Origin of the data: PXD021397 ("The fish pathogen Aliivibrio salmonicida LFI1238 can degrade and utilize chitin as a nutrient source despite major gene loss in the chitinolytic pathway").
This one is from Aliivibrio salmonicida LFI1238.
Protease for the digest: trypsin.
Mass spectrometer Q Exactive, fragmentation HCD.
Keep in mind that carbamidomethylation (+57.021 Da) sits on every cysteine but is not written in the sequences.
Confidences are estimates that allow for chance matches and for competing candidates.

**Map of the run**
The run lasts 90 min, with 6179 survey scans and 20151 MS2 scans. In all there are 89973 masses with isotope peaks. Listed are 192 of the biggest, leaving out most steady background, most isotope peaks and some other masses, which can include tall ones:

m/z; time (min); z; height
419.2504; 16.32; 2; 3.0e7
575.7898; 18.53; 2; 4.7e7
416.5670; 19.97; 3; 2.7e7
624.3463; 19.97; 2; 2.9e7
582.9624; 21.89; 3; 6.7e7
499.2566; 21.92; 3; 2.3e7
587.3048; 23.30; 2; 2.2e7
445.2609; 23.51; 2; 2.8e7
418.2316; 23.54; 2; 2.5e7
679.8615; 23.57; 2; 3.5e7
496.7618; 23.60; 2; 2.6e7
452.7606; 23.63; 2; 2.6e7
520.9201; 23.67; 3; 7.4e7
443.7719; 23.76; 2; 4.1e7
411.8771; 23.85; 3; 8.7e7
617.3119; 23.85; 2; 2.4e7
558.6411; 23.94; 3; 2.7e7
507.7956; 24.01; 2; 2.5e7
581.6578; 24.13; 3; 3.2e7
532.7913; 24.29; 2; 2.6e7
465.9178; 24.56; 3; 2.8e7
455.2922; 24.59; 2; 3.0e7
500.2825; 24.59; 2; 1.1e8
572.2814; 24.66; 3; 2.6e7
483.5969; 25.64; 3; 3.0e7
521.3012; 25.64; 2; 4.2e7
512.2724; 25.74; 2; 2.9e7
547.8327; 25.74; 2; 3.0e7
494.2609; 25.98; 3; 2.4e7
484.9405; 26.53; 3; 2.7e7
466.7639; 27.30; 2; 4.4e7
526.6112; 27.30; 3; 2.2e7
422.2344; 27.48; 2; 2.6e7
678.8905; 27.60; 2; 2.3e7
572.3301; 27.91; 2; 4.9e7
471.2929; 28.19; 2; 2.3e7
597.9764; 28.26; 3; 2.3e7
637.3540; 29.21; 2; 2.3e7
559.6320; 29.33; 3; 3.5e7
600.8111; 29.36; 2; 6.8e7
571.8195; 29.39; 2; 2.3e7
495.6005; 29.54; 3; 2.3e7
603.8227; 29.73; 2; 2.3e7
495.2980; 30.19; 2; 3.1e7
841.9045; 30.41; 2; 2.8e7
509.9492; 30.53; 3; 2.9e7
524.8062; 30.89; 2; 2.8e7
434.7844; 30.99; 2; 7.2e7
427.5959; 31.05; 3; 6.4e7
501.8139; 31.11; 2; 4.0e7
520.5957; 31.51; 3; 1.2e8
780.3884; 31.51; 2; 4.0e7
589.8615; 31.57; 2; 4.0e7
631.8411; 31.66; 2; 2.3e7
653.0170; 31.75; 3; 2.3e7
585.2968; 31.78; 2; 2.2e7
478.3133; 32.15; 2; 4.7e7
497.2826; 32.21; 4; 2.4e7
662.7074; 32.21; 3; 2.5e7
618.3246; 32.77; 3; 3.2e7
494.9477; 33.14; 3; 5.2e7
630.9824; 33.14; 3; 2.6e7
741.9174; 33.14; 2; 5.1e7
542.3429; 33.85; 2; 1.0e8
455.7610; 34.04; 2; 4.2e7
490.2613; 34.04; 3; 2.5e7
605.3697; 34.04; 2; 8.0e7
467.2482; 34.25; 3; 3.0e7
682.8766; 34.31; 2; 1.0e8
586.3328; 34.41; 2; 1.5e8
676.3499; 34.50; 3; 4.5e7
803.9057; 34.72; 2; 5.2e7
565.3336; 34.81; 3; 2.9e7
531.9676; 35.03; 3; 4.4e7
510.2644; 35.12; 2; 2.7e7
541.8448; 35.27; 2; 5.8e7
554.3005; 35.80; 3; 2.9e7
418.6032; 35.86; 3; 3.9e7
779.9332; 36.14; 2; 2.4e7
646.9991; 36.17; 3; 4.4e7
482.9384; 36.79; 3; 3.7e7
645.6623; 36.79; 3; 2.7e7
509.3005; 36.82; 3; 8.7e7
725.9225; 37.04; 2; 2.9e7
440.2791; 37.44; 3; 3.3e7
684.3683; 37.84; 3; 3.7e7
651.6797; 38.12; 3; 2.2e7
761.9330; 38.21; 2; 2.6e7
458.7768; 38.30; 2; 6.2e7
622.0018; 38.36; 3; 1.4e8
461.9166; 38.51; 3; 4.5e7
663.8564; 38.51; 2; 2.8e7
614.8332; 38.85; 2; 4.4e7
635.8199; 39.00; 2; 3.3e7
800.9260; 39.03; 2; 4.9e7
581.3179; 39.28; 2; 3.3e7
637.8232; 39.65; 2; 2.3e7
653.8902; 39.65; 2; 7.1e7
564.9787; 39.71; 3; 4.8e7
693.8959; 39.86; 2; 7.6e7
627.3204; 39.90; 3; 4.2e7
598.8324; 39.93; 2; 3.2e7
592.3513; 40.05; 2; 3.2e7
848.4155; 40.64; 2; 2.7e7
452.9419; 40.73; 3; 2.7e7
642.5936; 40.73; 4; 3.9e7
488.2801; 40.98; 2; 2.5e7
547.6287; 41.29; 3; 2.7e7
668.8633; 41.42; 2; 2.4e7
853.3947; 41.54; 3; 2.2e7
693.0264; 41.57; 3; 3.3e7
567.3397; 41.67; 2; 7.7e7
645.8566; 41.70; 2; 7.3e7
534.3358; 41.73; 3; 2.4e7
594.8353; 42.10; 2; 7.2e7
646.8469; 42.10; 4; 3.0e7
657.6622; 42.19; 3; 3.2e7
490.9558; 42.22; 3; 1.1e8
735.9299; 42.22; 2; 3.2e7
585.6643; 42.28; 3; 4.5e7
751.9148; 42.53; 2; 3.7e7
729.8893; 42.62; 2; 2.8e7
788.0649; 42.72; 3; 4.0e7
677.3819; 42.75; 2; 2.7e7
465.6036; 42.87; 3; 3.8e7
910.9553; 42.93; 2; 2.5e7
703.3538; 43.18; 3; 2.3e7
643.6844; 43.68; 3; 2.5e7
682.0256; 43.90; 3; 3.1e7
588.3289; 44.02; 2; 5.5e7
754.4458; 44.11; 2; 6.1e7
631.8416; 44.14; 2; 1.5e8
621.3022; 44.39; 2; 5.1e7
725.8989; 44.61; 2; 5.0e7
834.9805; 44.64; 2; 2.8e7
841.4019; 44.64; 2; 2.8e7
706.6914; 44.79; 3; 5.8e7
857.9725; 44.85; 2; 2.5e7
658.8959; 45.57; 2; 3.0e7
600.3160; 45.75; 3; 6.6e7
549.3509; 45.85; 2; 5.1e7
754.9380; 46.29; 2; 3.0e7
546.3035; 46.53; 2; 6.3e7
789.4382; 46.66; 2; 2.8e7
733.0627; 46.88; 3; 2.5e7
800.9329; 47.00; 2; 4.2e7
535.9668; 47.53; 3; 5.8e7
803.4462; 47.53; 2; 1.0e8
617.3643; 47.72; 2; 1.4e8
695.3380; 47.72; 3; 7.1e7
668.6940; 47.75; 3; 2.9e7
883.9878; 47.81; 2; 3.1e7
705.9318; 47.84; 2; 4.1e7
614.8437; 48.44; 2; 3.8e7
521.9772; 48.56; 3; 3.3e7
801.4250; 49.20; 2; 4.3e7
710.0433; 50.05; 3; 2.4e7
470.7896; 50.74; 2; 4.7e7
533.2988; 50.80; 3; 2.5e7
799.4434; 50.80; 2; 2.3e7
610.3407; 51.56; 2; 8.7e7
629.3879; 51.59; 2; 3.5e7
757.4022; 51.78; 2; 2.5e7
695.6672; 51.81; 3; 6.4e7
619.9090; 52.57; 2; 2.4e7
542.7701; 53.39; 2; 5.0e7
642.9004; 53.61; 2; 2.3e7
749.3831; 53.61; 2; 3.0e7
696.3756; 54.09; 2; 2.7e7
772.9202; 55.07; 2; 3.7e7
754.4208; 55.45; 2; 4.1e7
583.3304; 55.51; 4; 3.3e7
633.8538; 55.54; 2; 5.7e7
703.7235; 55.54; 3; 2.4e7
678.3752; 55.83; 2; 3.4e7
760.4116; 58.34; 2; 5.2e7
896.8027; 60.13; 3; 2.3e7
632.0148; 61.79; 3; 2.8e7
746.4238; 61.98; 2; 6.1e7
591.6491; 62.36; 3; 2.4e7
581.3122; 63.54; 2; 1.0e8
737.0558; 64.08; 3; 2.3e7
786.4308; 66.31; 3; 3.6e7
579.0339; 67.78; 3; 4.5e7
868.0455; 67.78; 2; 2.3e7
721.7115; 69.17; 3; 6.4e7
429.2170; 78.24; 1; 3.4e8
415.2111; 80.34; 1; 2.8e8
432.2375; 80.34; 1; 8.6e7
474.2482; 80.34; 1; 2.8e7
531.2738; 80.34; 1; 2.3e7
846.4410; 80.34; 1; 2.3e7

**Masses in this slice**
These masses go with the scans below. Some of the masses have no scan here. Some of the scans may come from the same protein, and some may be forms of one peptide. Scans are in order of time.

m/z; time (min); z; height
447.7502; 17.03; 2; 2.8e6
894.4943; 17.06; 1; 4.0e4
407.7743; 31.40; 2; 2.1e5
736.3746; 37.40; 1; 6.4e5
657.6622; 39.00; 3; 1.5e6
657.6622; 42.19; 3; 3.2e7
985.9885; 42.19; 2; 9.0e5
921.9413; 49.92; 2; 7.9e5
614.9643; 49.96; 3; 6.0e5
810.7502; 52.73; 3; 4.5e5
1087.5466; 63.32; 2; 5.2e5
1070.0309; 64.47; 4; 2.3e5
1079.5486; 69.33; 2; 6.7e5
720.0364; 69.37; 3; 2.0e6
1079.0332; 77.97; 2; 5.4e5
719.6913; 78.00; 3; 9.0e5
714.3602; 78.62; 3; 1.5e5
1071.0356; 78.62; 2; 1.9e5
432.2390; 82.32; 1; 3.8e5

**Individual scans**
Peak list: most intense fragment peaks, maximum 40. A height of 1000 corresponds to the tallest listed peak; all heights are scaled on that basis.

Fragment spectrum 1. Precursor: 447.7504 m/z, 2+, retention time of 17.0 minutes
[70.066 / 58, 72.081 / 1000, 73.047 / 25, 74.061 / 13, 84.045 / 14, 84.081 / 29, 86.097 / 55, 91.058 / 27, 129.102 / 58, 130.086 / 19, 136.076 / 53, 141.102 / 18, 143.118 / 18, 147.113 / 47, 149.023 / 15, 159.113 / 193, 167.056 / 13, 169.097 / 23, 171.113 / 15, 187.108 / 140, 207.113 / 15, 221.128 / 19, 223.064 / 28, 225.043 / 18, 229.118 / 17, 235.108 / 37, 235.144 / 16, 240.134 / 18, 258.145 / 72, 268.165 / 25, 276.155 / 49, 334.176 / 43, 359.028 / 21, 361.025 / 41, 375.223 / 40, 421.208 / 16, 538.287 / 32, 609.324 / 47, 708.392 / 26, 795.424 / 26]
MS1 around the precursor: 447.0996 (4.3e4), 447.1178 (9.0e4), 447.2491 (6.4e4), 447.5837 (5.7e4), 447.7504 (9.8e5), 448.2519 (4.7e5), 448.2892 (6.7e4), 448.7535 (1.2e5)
Fragment ions: immonium V (72.081), immonium E-H2O (84.045), immonium K-NH3 (84.081), y1-H2O (129.102), y1-NH3 (130.086), immonium Y (136.076), int VA-CO (143.118), y1 (147.113), a2 (159.113), b2-H2O (169.097), int VA (171.113), b2 (187.108), int AY-CO (207.113), int VE (229.118), int AY (235.108), y2-H2O (258.145), b3-H2O (268.165), y2 (276.155), int VAY (334.176), y3 (375.223), int SVAY (421.208), y4 (538.287), y5 (609.324), y6 (708.392), y7 (795.424)
Peptide call: VSVAYVEK (confidence 99%)

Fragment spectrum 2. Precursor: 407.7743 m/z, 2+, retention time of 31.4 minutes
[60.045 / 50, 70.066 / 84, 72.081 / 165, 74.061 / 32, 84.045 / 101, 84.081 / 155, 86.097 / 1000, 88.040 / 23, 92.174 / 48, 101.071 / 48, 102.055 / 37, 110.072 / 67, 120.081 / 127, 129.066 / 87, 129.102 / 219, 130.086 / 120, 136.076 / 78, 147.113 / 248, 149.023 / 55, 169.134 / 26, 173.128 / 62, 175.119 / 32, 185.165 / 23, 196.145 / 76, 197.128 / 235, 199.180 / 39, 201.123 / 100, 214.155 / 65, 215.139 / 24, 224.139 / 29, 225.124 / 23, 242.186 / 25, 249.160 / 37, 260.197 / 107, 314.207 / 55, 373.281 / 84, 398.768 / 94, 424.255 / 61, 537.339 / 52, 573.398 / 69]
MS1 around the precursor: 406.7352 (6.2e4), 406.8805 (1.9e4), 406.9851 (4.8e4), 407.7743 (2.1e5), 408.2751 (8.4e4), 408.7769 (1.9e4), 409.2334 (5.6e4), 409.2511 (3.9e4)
Fragment ions: immonium S (60.045), immonium Q-NH3 (84.045), immonium K-NH3 (84.081), immonium L/I (86.097), a1 (101.071), y1-H2O (129.102), y1-NH3 (130.086), y1 (147.113), int IS-CO (173.128), int IS (201.123), a2 (214.155), b2-H2O (224.139), b2-NH3 (225.124), y2-H2O (242.186), y2 (260.197), int ISL (314.207), y3 (373.281), precursor-H2O^2 (398.768), b4-H2O (424.255), b5-H2O (537.339), y5 (573.398)
Peptide call: QISLLLK (confidence 99%)

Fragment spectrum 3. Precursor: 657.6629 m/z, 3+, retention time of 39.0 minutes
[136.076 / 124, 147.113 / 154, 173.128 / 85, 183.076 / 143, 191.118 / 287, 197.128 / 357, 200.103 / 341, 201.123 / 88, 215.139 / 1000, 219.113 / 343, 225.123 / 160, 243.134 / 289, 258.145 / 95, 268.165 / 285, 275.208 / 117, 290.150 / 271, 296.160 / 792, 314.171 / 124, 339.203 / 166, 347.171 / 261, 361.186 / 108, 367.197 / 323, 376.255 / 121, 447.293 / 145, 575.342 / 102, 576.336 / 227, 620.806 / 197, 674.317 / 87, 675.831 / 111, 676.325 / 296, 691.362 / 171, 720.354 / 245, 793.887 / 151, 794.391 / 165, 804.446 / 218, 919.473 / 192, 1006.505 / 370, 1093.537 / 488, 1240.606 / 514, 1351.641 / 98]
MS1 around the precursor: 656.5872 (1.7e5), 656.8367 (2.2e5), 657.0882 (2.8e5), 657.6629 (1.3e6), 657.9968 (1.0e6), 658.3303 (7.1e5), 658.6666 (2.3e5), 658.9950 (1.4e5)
Fragment ions: y1 (147.113), int AF-CO (191.118), int AQ (200.103), a2 (215.139), int AF (219.113), b2-H2O (225.123), b2 (243.134), y2 (275.208), int AAF (290.150), b3-H2O (296.160), b3 (314.171), int FAQ (347.171), int AAFA (361.186), b4-H2O (367.197), y3 (376.255), y4 (447.293), y5 (576.336), y11^2 (620.806), y12-H2O^2 (675.831), y12-NH3^2 (676.325), y6 (691.362), y13^2 (720.354), y14^2 (793.887), y14^2 13C (794.391), y7 (804.446), y8 (919.473), y9 (1006.505), y10 (1093.537), y11 (1240.606), y12-NH3 (1351.641)
Peptide call: ELAAFAQFSSDLDEATKK (confidence 99%)

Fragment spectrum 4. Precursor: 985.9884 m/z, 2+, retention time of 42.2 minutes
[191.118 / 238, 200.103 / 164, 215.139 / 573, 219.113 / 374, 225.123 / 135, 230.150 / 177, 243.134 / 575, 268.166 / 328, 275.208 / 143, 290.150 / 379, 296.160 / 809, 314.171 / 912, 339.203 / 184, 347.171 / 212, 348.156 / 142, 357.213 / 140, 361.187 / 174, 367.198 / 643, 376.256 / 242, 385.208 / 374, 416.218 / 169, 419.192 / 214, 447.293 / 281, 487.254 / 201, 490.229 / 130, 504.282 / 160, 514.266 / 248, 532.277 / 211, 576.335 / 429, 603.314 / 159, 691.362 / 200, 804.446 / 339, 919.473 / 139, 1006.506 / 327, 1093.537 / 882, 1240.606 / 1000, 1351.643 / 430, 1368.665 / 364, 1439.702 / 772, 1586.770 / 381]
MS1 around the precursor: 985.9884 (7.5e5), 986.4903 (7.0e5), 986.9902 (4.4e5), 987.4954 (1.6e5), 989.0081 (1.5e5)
The same neutral mass as scan 3, in a different charge state, but 3 min later. The peaks in common include scan 3's y4, y5, y6, y7, y8, y9, y10 and y11.
Fragment ions: int AF-CO (191.118), int AQ (200.103), a2 (215.139), int AF (219.113), b2-H2O (225.123), int TK (230.150), b2 (243.134), y2 (275.208), int AAF (290.150), b3-H2O (296.160), b3 (314.171), int FAQ (347.171), a4 (357.213), int AAFA (361.187), b4-H2O (367.198), y3 (376.256), b4 (385.208), y4 (447.293), a5 (504.282), b5-H2O (514.266), b5 (532.277), y5 (576.335), b6 (603.314), y6 (691.362), y7 (804.446), y8 (919.473), y9 (1006.506), y10 (1093.537), y11 (1240.606), y12-NH3 (1351.643), y12 (1368.665), y13 (1439.702), y14 (1586.770)
Peptide call: ELAAFAQFSSDLDEATKK (confidence 99%)

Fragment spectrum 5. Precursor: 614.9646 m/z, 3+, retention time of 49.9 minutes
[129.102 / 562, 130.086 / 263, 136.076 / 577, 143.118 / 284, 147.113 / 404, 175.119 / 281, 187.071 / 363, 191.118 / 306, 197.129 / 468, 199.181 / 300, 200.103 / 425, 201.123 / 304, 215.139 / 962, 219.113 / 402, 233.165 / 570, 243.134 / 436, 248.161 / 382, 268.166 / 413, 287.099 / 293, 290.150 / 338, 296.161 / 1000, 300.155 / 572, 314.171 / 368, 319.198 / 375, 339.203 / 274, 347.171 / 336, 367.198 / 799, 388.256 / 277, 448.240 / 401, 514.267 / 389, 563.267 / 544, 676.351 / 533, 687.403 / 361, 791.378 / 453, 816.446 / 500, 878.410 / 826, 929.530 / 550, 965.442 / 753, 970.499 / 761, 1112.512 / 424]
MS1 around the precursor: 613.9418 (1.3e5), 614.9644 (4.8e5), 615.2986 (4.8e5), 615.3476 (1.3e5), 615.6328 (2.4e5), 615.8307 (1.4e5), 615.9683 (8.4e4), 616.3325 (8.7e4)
Against scan 4, this peptide measures about 128.09 Da lighter. Recurring here: scan 4's b2 and b3. Moved by the same mass: that scan's y2 to 147.113 (y1 here), y3 to 248.161 (y2 here), y4 to 319.198 (y3 here), y5 to 448.240 (y4 here), y6 to 563.267 (y5 here).
Fragment ions: y1-H2O (129.102), y1-NH3 (130.086), y1 (147.113), int AF-CO (191.118), int AQ (200.103), a2 (215.139), int AF (219.113), b2 (243.134), y2 (248.161), int AAF (290.150), b3-H2O (296.161), b3 (314.171), y3 (319.198), int FAQ (347.171), b4-H2O (367.198), y4 (448.240), b5-H2O (514.267), y5 (563.267), y6 (676.351), y7 (791.378), y8 (878.410), y9 (965.442), y10 (1112.512)
Peptide call: ELAAFAQFSSDLDEATK (confidence 99%)

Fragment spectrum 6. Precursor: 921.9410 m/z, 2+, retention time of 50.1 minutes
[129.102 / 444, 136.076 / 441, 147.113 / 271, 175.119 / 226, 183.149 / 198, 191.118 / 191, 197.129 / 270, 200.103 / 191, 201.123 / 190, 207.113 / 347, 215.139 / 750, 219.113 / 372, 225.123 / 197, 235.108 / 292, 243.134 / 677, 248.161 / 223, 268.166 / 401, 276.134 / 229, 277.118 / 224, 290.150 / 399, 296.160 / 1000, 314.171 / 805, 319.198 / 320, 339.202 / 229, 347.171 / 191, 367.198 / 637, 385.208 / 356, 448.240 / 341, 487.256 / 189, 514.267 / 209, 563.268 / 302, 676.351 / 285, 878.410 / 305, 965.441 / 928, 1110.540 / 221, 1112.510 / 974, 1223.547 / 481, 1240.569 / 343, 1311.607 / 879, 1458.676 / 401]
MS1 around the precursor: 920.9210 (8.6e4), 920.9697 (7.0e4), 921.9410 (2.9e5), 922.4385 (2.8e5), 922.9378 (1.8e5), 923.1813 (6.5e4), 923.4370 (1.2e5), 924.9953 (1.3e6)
The same neutral mass as scan 5, in a different charge state and at about the same time. The peaks in common include scan 5's y2, y3, y4, y5, y6, y8, y9 and y10.
Fragment ions: y1-H2O (129.102), y1 (147.113), int AF-CO (191.118), int AQ (200.103), int FS-CO (207.113), a2 (215.139), int AF (219.113), b2-H2O (225.123), int FS (235.108), b2 (243.134), y2 (248.161), int QF (276.134), int AAF (290.150), b3-H2O (296.160), b3 (314.171), y3 (319.198), int FAQ (347.171), b4-H2O (367.198), b4 (385.208), y4 (448.240), b5-H2O (514.267), y5 (563.268), y6 (676.351), y8 (878.410), y9 (965.441), y10 (1112.510), y11-NH3 (1223.547), y11 (1240.569), y12 (1311.607), y13 (1458.676)
Peptide call: ELAAFAQFSSDLDEATK (confidence 99%)

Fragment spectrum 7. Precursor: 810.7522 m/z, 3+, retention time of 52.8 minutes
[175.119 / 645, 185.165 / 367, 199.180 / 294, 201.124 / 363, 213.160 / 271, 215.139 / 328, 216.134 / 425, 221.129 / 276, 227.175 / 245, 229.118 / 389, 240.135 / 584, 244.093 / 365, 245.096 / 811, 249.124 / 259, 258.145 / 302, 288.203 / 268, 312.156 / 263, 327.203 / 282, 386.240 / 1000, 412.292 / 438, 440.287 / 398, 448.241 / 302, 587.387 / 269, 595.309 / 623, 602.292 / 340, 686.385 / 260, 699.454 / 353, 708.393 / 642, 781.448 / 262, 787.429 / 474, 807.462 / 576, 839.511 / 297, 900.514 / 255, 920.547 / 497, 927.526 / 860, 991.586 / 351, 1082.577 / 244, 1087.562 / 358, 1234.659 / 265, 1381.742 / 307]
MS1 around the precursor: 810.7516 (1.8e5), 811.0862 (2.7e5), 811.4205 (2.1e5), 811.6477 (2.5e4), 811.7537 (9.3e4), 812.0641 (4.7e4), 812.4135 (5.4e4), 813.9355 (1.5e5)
Fragment ions: b2-NH3 (240.135), y2-H2O (258.145), y4 (448.241), y5 (595.309), b5-NH3 (602.292), y6 (708.393), y7 (807.462), y8 (920.547), y9 (991.586), y11 (1234.659), y12 (1381.742)
Peptide call: QKQYAPM(+15.99)SVFDQALVIFTAEK (confidence 90%)

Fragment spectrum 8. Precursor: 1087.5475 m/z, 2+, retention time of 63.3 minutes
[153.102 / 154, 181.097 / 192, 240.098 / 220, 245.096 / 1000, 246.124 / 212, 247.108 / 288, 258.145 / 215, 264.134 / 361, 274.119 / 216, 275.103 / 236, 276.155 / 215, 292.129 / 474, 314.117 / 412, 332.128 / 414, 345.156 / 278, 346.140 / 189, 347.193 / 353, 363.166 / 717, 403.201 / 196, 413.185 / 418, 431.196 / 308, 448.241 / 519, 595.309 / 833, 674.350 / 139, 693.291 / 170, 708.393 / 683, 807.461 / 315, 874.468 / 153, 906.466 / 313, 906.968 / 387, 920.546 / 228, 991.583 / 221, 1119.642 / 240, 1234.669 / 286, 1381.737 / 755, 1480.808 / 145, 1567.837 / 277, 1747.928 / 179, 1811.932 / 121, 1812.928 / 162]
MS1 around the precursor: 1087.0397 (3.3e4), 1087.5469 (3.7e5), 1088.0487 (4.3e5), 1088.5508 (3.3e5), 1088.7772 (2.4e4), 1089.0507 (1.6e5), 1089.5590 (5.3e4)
Against scan 7, this peptide measures about 256.15 Da lighter. The peaks in common include scan 7's y4, y5, y6, y7, y8, y9, y11 and y12.
Fragment ions: int PM(+15.99) (245.096), y2-H2O (258.145), a2 (264.134), b2-H2O (274.119), b2-NH3 (275.103), y2 (276.155), b2 (292.129), int PM(+15.99)S-H2O (314.117), int PM(+15.99)S (332.128), b3-H2O (345.156), b3-NH3 (346.140), y3 (347.193), b3 (363.166), int PM(+15.99)SV (431.196), y4 (448.241), y5 (595.309), int PM(+15.99)SVFD (693.291), y6 (708.393), y7 (807.461), y16-CH4SO^2 (874.468), y16^2 (906.466), y16^2 13C (906.968), y8 (920.546), y9 (991.583), y10 (1119.642), y11 (1234.669), y12 (1381.737), y13 (1480.808), y14 (1567.837), y16-CH4SO (1747.928), y16 (1811.932), y16 13C (1812.928)
Peptide call: QYAPM(+15.99)SVFDQALVIFTAEK (confidence 99%)

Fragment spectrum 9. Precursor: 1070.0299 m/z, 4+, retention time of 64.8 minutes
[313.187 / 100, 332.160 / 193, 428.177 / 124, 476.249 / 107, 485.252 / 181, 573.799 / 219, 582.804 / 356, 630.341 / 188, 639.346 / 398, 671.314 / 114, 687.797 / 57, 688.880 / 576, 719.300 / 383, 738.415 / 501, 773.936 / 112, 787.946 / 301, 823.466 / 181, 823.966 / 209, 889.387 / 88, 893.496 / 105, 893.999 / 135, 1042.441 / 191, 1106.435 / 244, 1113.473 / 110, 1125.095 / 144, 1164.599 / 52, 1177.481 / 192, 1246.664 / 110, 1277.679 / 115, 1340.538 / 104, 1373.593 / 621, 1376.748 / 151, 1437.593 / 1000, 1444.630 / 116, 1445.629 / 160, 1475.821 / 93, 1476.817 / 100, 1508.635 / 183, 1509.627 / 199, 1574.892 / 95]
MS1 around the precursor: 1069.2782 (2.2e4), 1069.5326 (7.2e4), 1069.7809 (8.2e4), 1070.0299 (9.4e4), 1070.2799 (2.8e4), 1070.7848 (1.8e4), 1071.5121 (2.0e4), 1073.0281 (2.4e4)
Fragment ions: int ALQ (313.187), int APY (332.160), int ALQY (476.249), y3 (485.252), b11-H2O^2 (573.799), b11^2 (582.804), b12-H2O^2 (630.341), b12^2 (639.346), y5 (671.314), b13^2 (688.880), y12^2 (719.300), b14^2 (738.415), b15^2 (787.946), b16^2 (823.466), b16^2 13C (823.966), y7 (889.387), b18-H2O^2 (893.496), b18-H2O^2 13C (893.999), y9-CH4SO (1042.441), y9 (1106.435), y10-CH4SO (1113.473), b23^2 (1125.095), b11 (1164.599), y10 (1177.481), b12 (1277.679), y11 (1340.538), y12-CH4SO (1373.593), b13 (1376.748), y12 (1437.593), y13-CH4SO (1444.630), y13-CH4SO 13C (1445.629), b14 (1475.821), b14 13C (1476.817), y13 (1508.635), y13 13C (1509.627), b15 (1574.892)
Peptide call: KLEEHGALANTIVVVASASESAALQYLAPYAGCAM(+15.99)GEYFR via the M+3 peak (confidence 85%)

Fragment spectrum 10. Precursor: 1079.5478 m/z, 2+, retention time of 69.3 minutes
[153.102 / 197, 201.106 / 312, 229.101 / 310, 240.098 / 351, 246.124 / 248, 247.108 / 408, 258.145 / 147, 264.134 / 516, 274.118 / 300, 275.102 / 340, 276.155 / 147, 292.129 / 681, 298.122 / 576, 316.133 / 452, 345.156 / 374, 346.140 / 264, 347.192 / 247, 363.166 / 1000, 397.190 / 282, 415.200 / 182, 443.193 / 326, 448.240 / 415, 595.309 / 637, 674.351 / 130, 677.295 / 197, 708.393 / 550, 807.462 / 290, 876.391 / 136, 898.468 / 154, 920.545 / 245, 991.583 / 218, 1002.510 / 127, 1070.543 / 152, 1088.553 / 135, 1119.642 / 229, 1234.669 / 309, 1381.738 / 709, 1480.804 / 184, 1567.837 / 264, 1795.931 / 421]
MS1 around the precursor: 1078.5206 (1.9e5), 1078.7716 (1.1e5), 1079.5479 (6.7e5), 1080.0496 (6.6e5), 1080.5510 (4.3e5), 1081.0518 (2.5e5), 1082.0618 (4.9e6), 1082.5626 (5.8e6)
Against scan 8, the neutral mass is about 16.00 Da lighter. Shared peaks include that scan's y7, y8, y9, y10, y11, y12, y13 and y14. Moved by the same mass, divided by the ion's charge: scan 8's y16 to 1795.931, y16^2 to 898.468.
Fragment ions: int PM-CO (201.106), int PM (229.101), y2-H2O (258.145), a2 (264.134), b2-H2O (274.118), b2-NH3 (275.102), y2 (276.155), b2 (292.129), int PMS-H2O (298.122), int PMS (316.133), b3-H2O (345.156), b3-NH3 (346.140), y3 (347.192), b3 (363.166), int PMSV (415.200), b4-NH3 (443.193), y4 (448.240), y5 (595.309), int PMSVFD (677.295), y6 (708.393), y7 (807.462), y16^2 (898.468), y8 (920.545), y9 (991.583), precursor-H2O^2 (1070.543), y10 (1119.642), y11 (1234.669), y12 (1381.738), y13 (1480.804), y14 (1567.837), y16 (1795.931)
Peptide call: QYAPMSVFDQALVIFTAEK (confidence 99%)

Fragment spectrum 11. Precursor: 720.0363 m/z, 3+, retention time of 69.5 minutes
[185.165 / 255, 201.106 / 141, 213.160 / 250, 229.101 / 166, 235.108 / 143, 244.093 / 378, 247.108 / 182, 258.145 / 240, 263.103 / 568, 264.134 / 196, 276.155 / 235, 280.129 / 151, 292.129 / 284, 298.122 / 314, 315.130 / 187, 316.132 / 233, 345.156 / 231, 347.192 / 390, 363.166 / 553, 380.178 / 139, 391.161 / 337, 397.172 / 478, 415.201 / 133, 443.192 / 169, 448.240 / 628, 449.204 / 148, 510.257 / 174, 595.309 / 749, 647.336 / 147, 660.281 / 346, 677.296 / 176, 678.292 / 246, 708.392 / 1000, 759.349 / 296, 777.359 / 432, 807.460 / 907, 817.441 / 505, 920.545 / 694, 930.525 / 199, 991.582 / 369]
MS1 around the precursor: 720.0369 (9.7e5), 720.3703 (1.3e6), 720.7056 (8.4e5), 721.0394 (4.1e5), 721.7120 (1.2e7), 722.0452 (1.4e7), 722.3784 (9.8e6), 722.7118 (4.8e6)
The same neutral mass as scan 10, at another charge and at about the same time. Recurring here: that scan's y2, y3, y4, y5, y6, y7, y8 and y9.
Fragment ions: int LV-CO (185.165), int PM-CO (201.106), int LV (213.160), int PM (229.101), int YA (235.108), int DQ (244.093), y2-H2O (258.145), int FD (263.103), a2 (264.134), y2 (276.155), b2 (292.129), int PMS-H2O (298.122), int DQA (315.130), int PMS (316.132), b3-H2O (345.156), y3 (347.192), b3 (363.166), int FDQ (391.161), int PMSV (415.201), b4-NH3 (443.192), y4 (448.240), int SVFD (449.204), y5 (595.309), b6-H2O (660.281), int PMSVFD (677.296), b6 (678.292), y6 (708.392), b7-H2O (759.349), b7 (777.359), y7 (807.460), y8 (920.545), y9 (991.582)
Peptide call: QYAPMSVFDQALVIFTAEK (confidence 99%)

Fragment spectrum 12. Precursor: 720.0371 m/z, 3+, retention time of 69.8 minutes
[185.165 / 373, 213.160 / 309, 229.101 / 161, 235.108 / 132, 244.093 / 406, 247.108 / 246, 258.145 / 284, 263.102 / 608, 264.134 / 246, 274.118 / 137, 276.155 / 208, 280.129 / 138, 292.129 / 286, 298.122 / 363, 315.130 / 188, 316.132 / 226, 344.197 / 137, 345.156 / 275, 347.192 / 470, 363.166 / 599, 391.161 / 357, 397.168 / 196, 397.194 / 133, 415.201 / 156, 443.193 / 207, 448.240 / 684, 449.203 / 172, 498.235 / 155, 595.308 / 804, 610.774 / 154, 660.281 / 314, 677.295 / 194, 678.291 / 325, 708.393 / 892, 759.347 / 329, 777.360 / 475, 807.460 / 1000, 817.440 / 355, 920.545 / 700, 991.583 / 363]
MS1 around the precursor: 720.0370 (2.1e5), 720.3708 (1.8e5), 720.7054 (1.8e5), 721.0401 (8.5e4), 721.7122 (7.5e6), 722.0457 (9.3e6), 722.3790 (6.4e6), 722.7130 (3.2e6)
Same precursor as scan 11 and at about the same time. Shared peaks include scan 11's y2, y3, y4, y5, y6, y7, y8 and y9.
Fragment ions: int LV-CO (185.165), int LV (213.160), int PM (229.101), int YA (235.108), int DQ (244.093), y2-H2O (258.145), int FD (263.102), a2 (264.134), b2-H2O (274.118), y2 (276.155), b2 (292.129), int PMS-H2O (298.122), int DQA (315.130), int PMS (316.132), b3-H2O (345.156), y3 (347.192), b3 (363.166), int FDQ (391.161), int PMSV (415.201), b4-NH3 (443.193), y4 (448.240), int SVFD (449.203), y5 (595.308), b6-H2O (660.281), int PMSVFD (677.295), b6 (678.291), y6 (708.393), b7-H2O (759.347), b7 (777.360), y7 (807.460), y8 (920.545), y9 (991.583)
Peptide call: QYAPMSVFDQALVIFTAEK (confidence 99%)

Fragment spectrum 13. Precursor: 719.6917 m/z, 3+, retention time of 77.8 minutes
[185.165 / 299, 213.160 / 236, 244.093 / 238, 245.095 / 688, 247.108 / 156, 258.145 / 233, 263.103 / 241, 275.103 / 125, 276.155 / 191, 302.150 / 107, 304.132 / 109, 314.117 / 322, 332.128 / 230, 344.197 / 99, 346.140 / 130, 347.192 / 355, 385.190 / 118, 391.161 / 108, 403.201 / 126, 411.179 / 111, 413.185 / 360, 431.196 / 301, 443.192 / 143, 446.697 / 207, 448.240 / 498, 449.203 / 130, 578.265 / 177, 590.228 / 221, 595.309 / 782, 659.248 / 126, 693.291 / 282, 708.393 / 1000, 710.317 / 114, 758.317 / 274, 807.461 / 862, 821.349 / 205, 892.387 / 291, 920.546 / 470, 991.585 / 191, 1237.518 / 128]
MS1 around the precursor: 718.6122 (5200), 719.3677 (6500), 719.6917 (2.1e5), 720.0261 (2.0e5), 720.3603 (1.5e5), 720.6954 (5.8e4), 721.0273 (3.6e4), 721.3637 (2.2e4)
Relative to scan 8, the neutral mass is about 17.03 Da lighter. The peaks in common include that scan's y2, y3, y4, y5, y6, y7, y8 and y9. Moved by the same mass: scan 8's b2 to 275.103, b3 to 346.140.
Fragment ions: int LV-CO (185.165), int LV (213.160), int DQ (244.093), int PM(+15.99) (245.095), a2 (247.108), y2-H2O (258.145), int FD (263.103), b2 (275.103), y2 (276.155), int PM(+15.99)S-H2O (314.117), int PM(+15.99)S (332.128), b3 (346.140), y3 (347.192), int FDQ (391.161), int PM(+15.99)SV (431.196), b4 (443.192), y4 (448.240), int SVFD (449.203), int PM(+15.99)SVF (578.265), b5 (590.228), y5 (595.309), b6-H2O (659.248), int PM(+15.99)SVFD (693.291), y6 (708.393), b7-H2O (758.317), y7 (807.461), y8 (920.546), y9 (991.585), b11 (1237.518)
Peptide call: (-17.03)-QYAPM(+15.99)SVFDQALVIFTAEK (confidence 99%)

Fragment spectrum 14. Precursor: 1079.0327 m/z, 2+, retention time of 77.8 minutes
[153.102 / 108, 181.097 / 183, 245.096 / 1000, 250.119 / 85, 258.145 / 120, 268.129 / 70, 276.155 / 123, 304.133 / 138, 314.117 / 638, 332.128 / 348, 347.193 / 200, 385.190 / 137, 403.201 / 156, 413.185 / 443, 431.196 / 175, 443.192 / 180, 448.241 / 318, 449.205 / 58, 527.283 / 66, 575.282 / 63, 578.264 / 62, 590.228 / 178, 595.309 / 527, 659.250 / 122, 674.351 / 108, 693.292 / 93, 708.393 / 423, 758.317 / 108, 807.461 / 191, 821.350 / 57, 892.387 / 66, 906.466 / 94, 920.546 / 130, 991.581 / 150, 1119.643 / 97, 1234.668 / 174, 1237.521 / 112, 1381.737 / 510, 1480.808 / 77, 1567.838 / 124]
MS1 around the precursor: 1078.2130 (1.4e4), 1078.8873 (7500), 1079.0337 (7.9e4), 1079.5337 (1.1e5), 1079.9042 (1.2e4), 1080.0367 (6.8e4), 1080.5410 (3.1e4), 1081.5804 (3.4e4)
Same neutral mass as scan 13, in a different charge state and at about the same time. Recurring here: that scan's y2, y3, y4, y5, y6, y7, y8 and y9.
Fragment ions: int PM(+15.99) (245.096), y2-H2O (258.145), y2 (276.155), int PM(+15.99)S-H2O (314.117), int PM(+15.99)S (332.128), y3 (347.193), int PM(+15.99)SV (431.196), b4 (443.192), y4 (448.241), int SVFD (449.205), int PM(+15.99)SVF (578.264), b5 (590.228), y5 (595.309), b6-H2O (659.250), int PM(+15.99)SVFD (693.292), y6 (708.393), b7-H2O (758.317), y7 (807.461), y16^2 (906.466), y8 (920.546), y9 (991.581), y10 (1119.643), y11 (1234.668), b11 (1237.521), y12 (1381.737), y13 (1480.808), y14 (1567.838)
Peptide call: (-17.03)-QYAPM(+15.99)SVFDQALVIFTAEK (confidence 99%)

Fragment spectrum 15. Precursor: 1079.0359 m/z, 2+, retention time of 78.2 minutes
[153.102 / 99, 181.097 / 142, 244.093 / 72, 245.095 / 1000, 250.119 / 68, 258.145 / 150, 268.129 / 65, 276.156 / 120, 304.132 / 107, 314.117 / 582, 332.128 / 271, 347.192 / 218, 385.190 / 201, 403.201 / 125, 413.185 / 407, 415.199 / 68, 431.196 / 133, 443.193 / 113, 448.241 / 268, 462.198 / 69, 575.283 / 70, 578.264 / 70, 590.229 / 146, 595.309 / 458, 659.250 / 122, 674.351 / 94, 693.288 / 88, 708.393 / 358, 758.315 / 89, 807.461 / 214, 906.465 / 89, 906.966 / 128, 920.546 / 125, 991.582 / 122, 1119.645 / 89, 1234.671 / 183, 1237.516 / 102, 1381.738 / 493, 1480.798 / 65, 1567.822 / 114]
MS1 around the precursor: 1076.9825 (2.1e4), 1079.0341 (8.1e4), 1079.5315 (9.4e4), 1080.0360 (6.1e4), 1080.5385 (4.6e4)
The same neutral mass as scan 13, in a different charge state and at about the same time. Recurring here: scan 13's y2, y3, y4, y5, y6, y7, y8 and y9.
Fragment ions: int DQ (244.093), int PM(+15.99) (245.095), y2-H2O (258.145), y2 (276.156), int PM(+15.99)S-H2O (314.117), int PM(+15.99)S (332.128), y3 (347.192), a4 (415.199), int PM(+15.99)SV (431.196), b4 (443.193), y4 (448.241), int FDQA (462.198), int PM(+15.99)SVF (578.264), b5 (590.229), y5 (595.309), b6-H2O (659.250), int PM(+15.99)SVFD (693.288), y6 (708.393), b7-H2O (758.315), y7 (807.461), y16^2 (906.465), y16^2 13C (906.966), y8 (920.546), y9 (991.582), y10 (1119.645), y11 (1234.671), b11 (1237.516), y12 (1381.738), y13 (1480.798)
Peptide call: (-17.03)-QYAPM(+15.99)SVFDQALVIFTAEK (confidence 99%)

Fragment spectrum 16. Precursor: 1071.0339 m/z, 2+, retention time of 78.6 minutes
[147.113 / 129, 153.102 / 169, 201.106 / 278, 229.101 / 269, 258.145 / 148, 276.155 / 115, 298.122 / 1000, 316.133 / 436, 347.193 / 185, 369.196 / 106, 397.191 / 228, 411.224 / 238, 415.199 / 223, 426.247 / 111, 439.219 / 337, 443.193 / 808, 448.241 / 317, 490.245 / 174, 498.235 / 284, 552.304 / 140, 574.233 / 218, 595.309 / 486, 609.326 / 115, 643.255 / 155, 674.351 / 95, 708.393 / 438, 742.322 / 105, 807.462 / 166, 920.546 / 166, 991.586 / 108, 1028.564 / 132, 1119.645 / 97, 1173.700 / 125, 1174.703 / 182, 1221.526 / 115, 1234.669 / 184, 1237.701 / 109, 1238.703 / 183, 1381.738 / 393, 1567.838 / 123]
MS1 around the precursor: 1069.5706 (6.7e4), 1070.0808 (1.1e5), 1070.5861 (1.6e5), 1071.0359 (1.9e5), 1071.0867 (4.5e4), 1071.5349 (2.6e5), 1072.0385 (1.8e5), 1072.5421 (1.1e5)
Relative to scan 14, the neutral mass is about 16.00 Da lighter. The peaks in common include that scan's y6, y7, y8, y9, y10, y11, y12 and y14. Shifted by that mass: that scan's b5 to 574.233, b11 to 1221.526.
Fragment ions: y1 (147.113), int PM-CO (201.106), int PM (229.101), y2-H2O (258.145), y2 (276.155), int PMS-H2O (298.122), int PMS (316.133), y3 (347.193), a4 (415.199), b4 (443.193), y4 (448.241), b5 (574.233), y5 (595.309), y11-NH3^2 (609.326), b6-H2O (643.255), y6 (708.393), b7-H2O (742.322), y7 (807.462), y8 (920.546), y9 (991.586), y10 (1119.645), b11 (1221.526), y11 (1234.669), y12 (1381.738), y14 (1567.838)
Peptide call: (-17.03)-QYAPMSVFDQALVIFTAEK (confidence 98%)

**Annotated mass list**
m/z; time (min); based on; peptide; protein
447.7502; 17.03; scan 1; VSVAYVEK; atpA
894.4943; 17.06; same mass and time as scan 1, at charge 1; VSVAYVEK; atpA
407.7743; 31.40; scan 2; QISLLLK; atpA
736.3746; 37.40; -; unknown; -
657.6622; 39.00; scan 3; ELAAFAQFSSDLDEATKK; atpA
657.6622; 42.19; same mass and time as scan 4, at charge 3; ELAAFAQFSSDLDEATKK; atpA
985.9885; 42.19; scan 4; ELAAFAQFSSDLDEATKK; atpA
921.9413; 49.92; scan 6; ELAAFAQFSSDLDEATK; atpA
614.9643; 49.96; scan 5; ELAAFAQFSSDLDEATK; atpA
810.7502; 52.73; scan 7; QKQYAPM(+15.99)SVFDQALVIFTAEK; atpA
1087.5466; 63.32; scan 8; QYAPM(+15.99)SVFDQALVIFTAEK; atpA
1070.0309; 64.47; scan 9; KLEEHGALANTIVVVASASESAALQYLAPYAGCAM(+15.99)GEYFR via the M+3 peak; atpA
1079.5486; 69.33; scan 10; QYAPMSVFDQALVIFTAEK; atpA
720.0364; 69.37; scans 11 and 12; QYAPMSVFDQALVIFTAEK; atpA
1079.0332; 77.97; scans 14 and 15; (-17.03)-QYAPM(+15.99)SVFDQALVIFTAEK; atpA
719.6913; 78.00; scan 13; (-17.03)-QYAPM(+15.99)SVFDQALVIFTAEK; atpA
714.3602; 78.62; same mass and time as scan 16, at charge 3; (-17.03)-QYAPMSVFDQALVIFTAEK; atpA
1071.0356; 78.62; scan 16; (-17.03)-QYAPMSVFDQALVIFTAEK; atpA
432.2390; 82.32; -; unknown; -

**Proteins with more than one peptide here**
- Scans 1, 2, 3, 4, 5, 6, 7, 8, 9, 10, 11, 12, 13, 14, 15 and 16: 7 peptides of ATP synthase subunit alpha (atpA, B6EHT9). These scans cover residues 211-250, 272-278, 304-311, 402-419 and 433-453 of its 513 residues.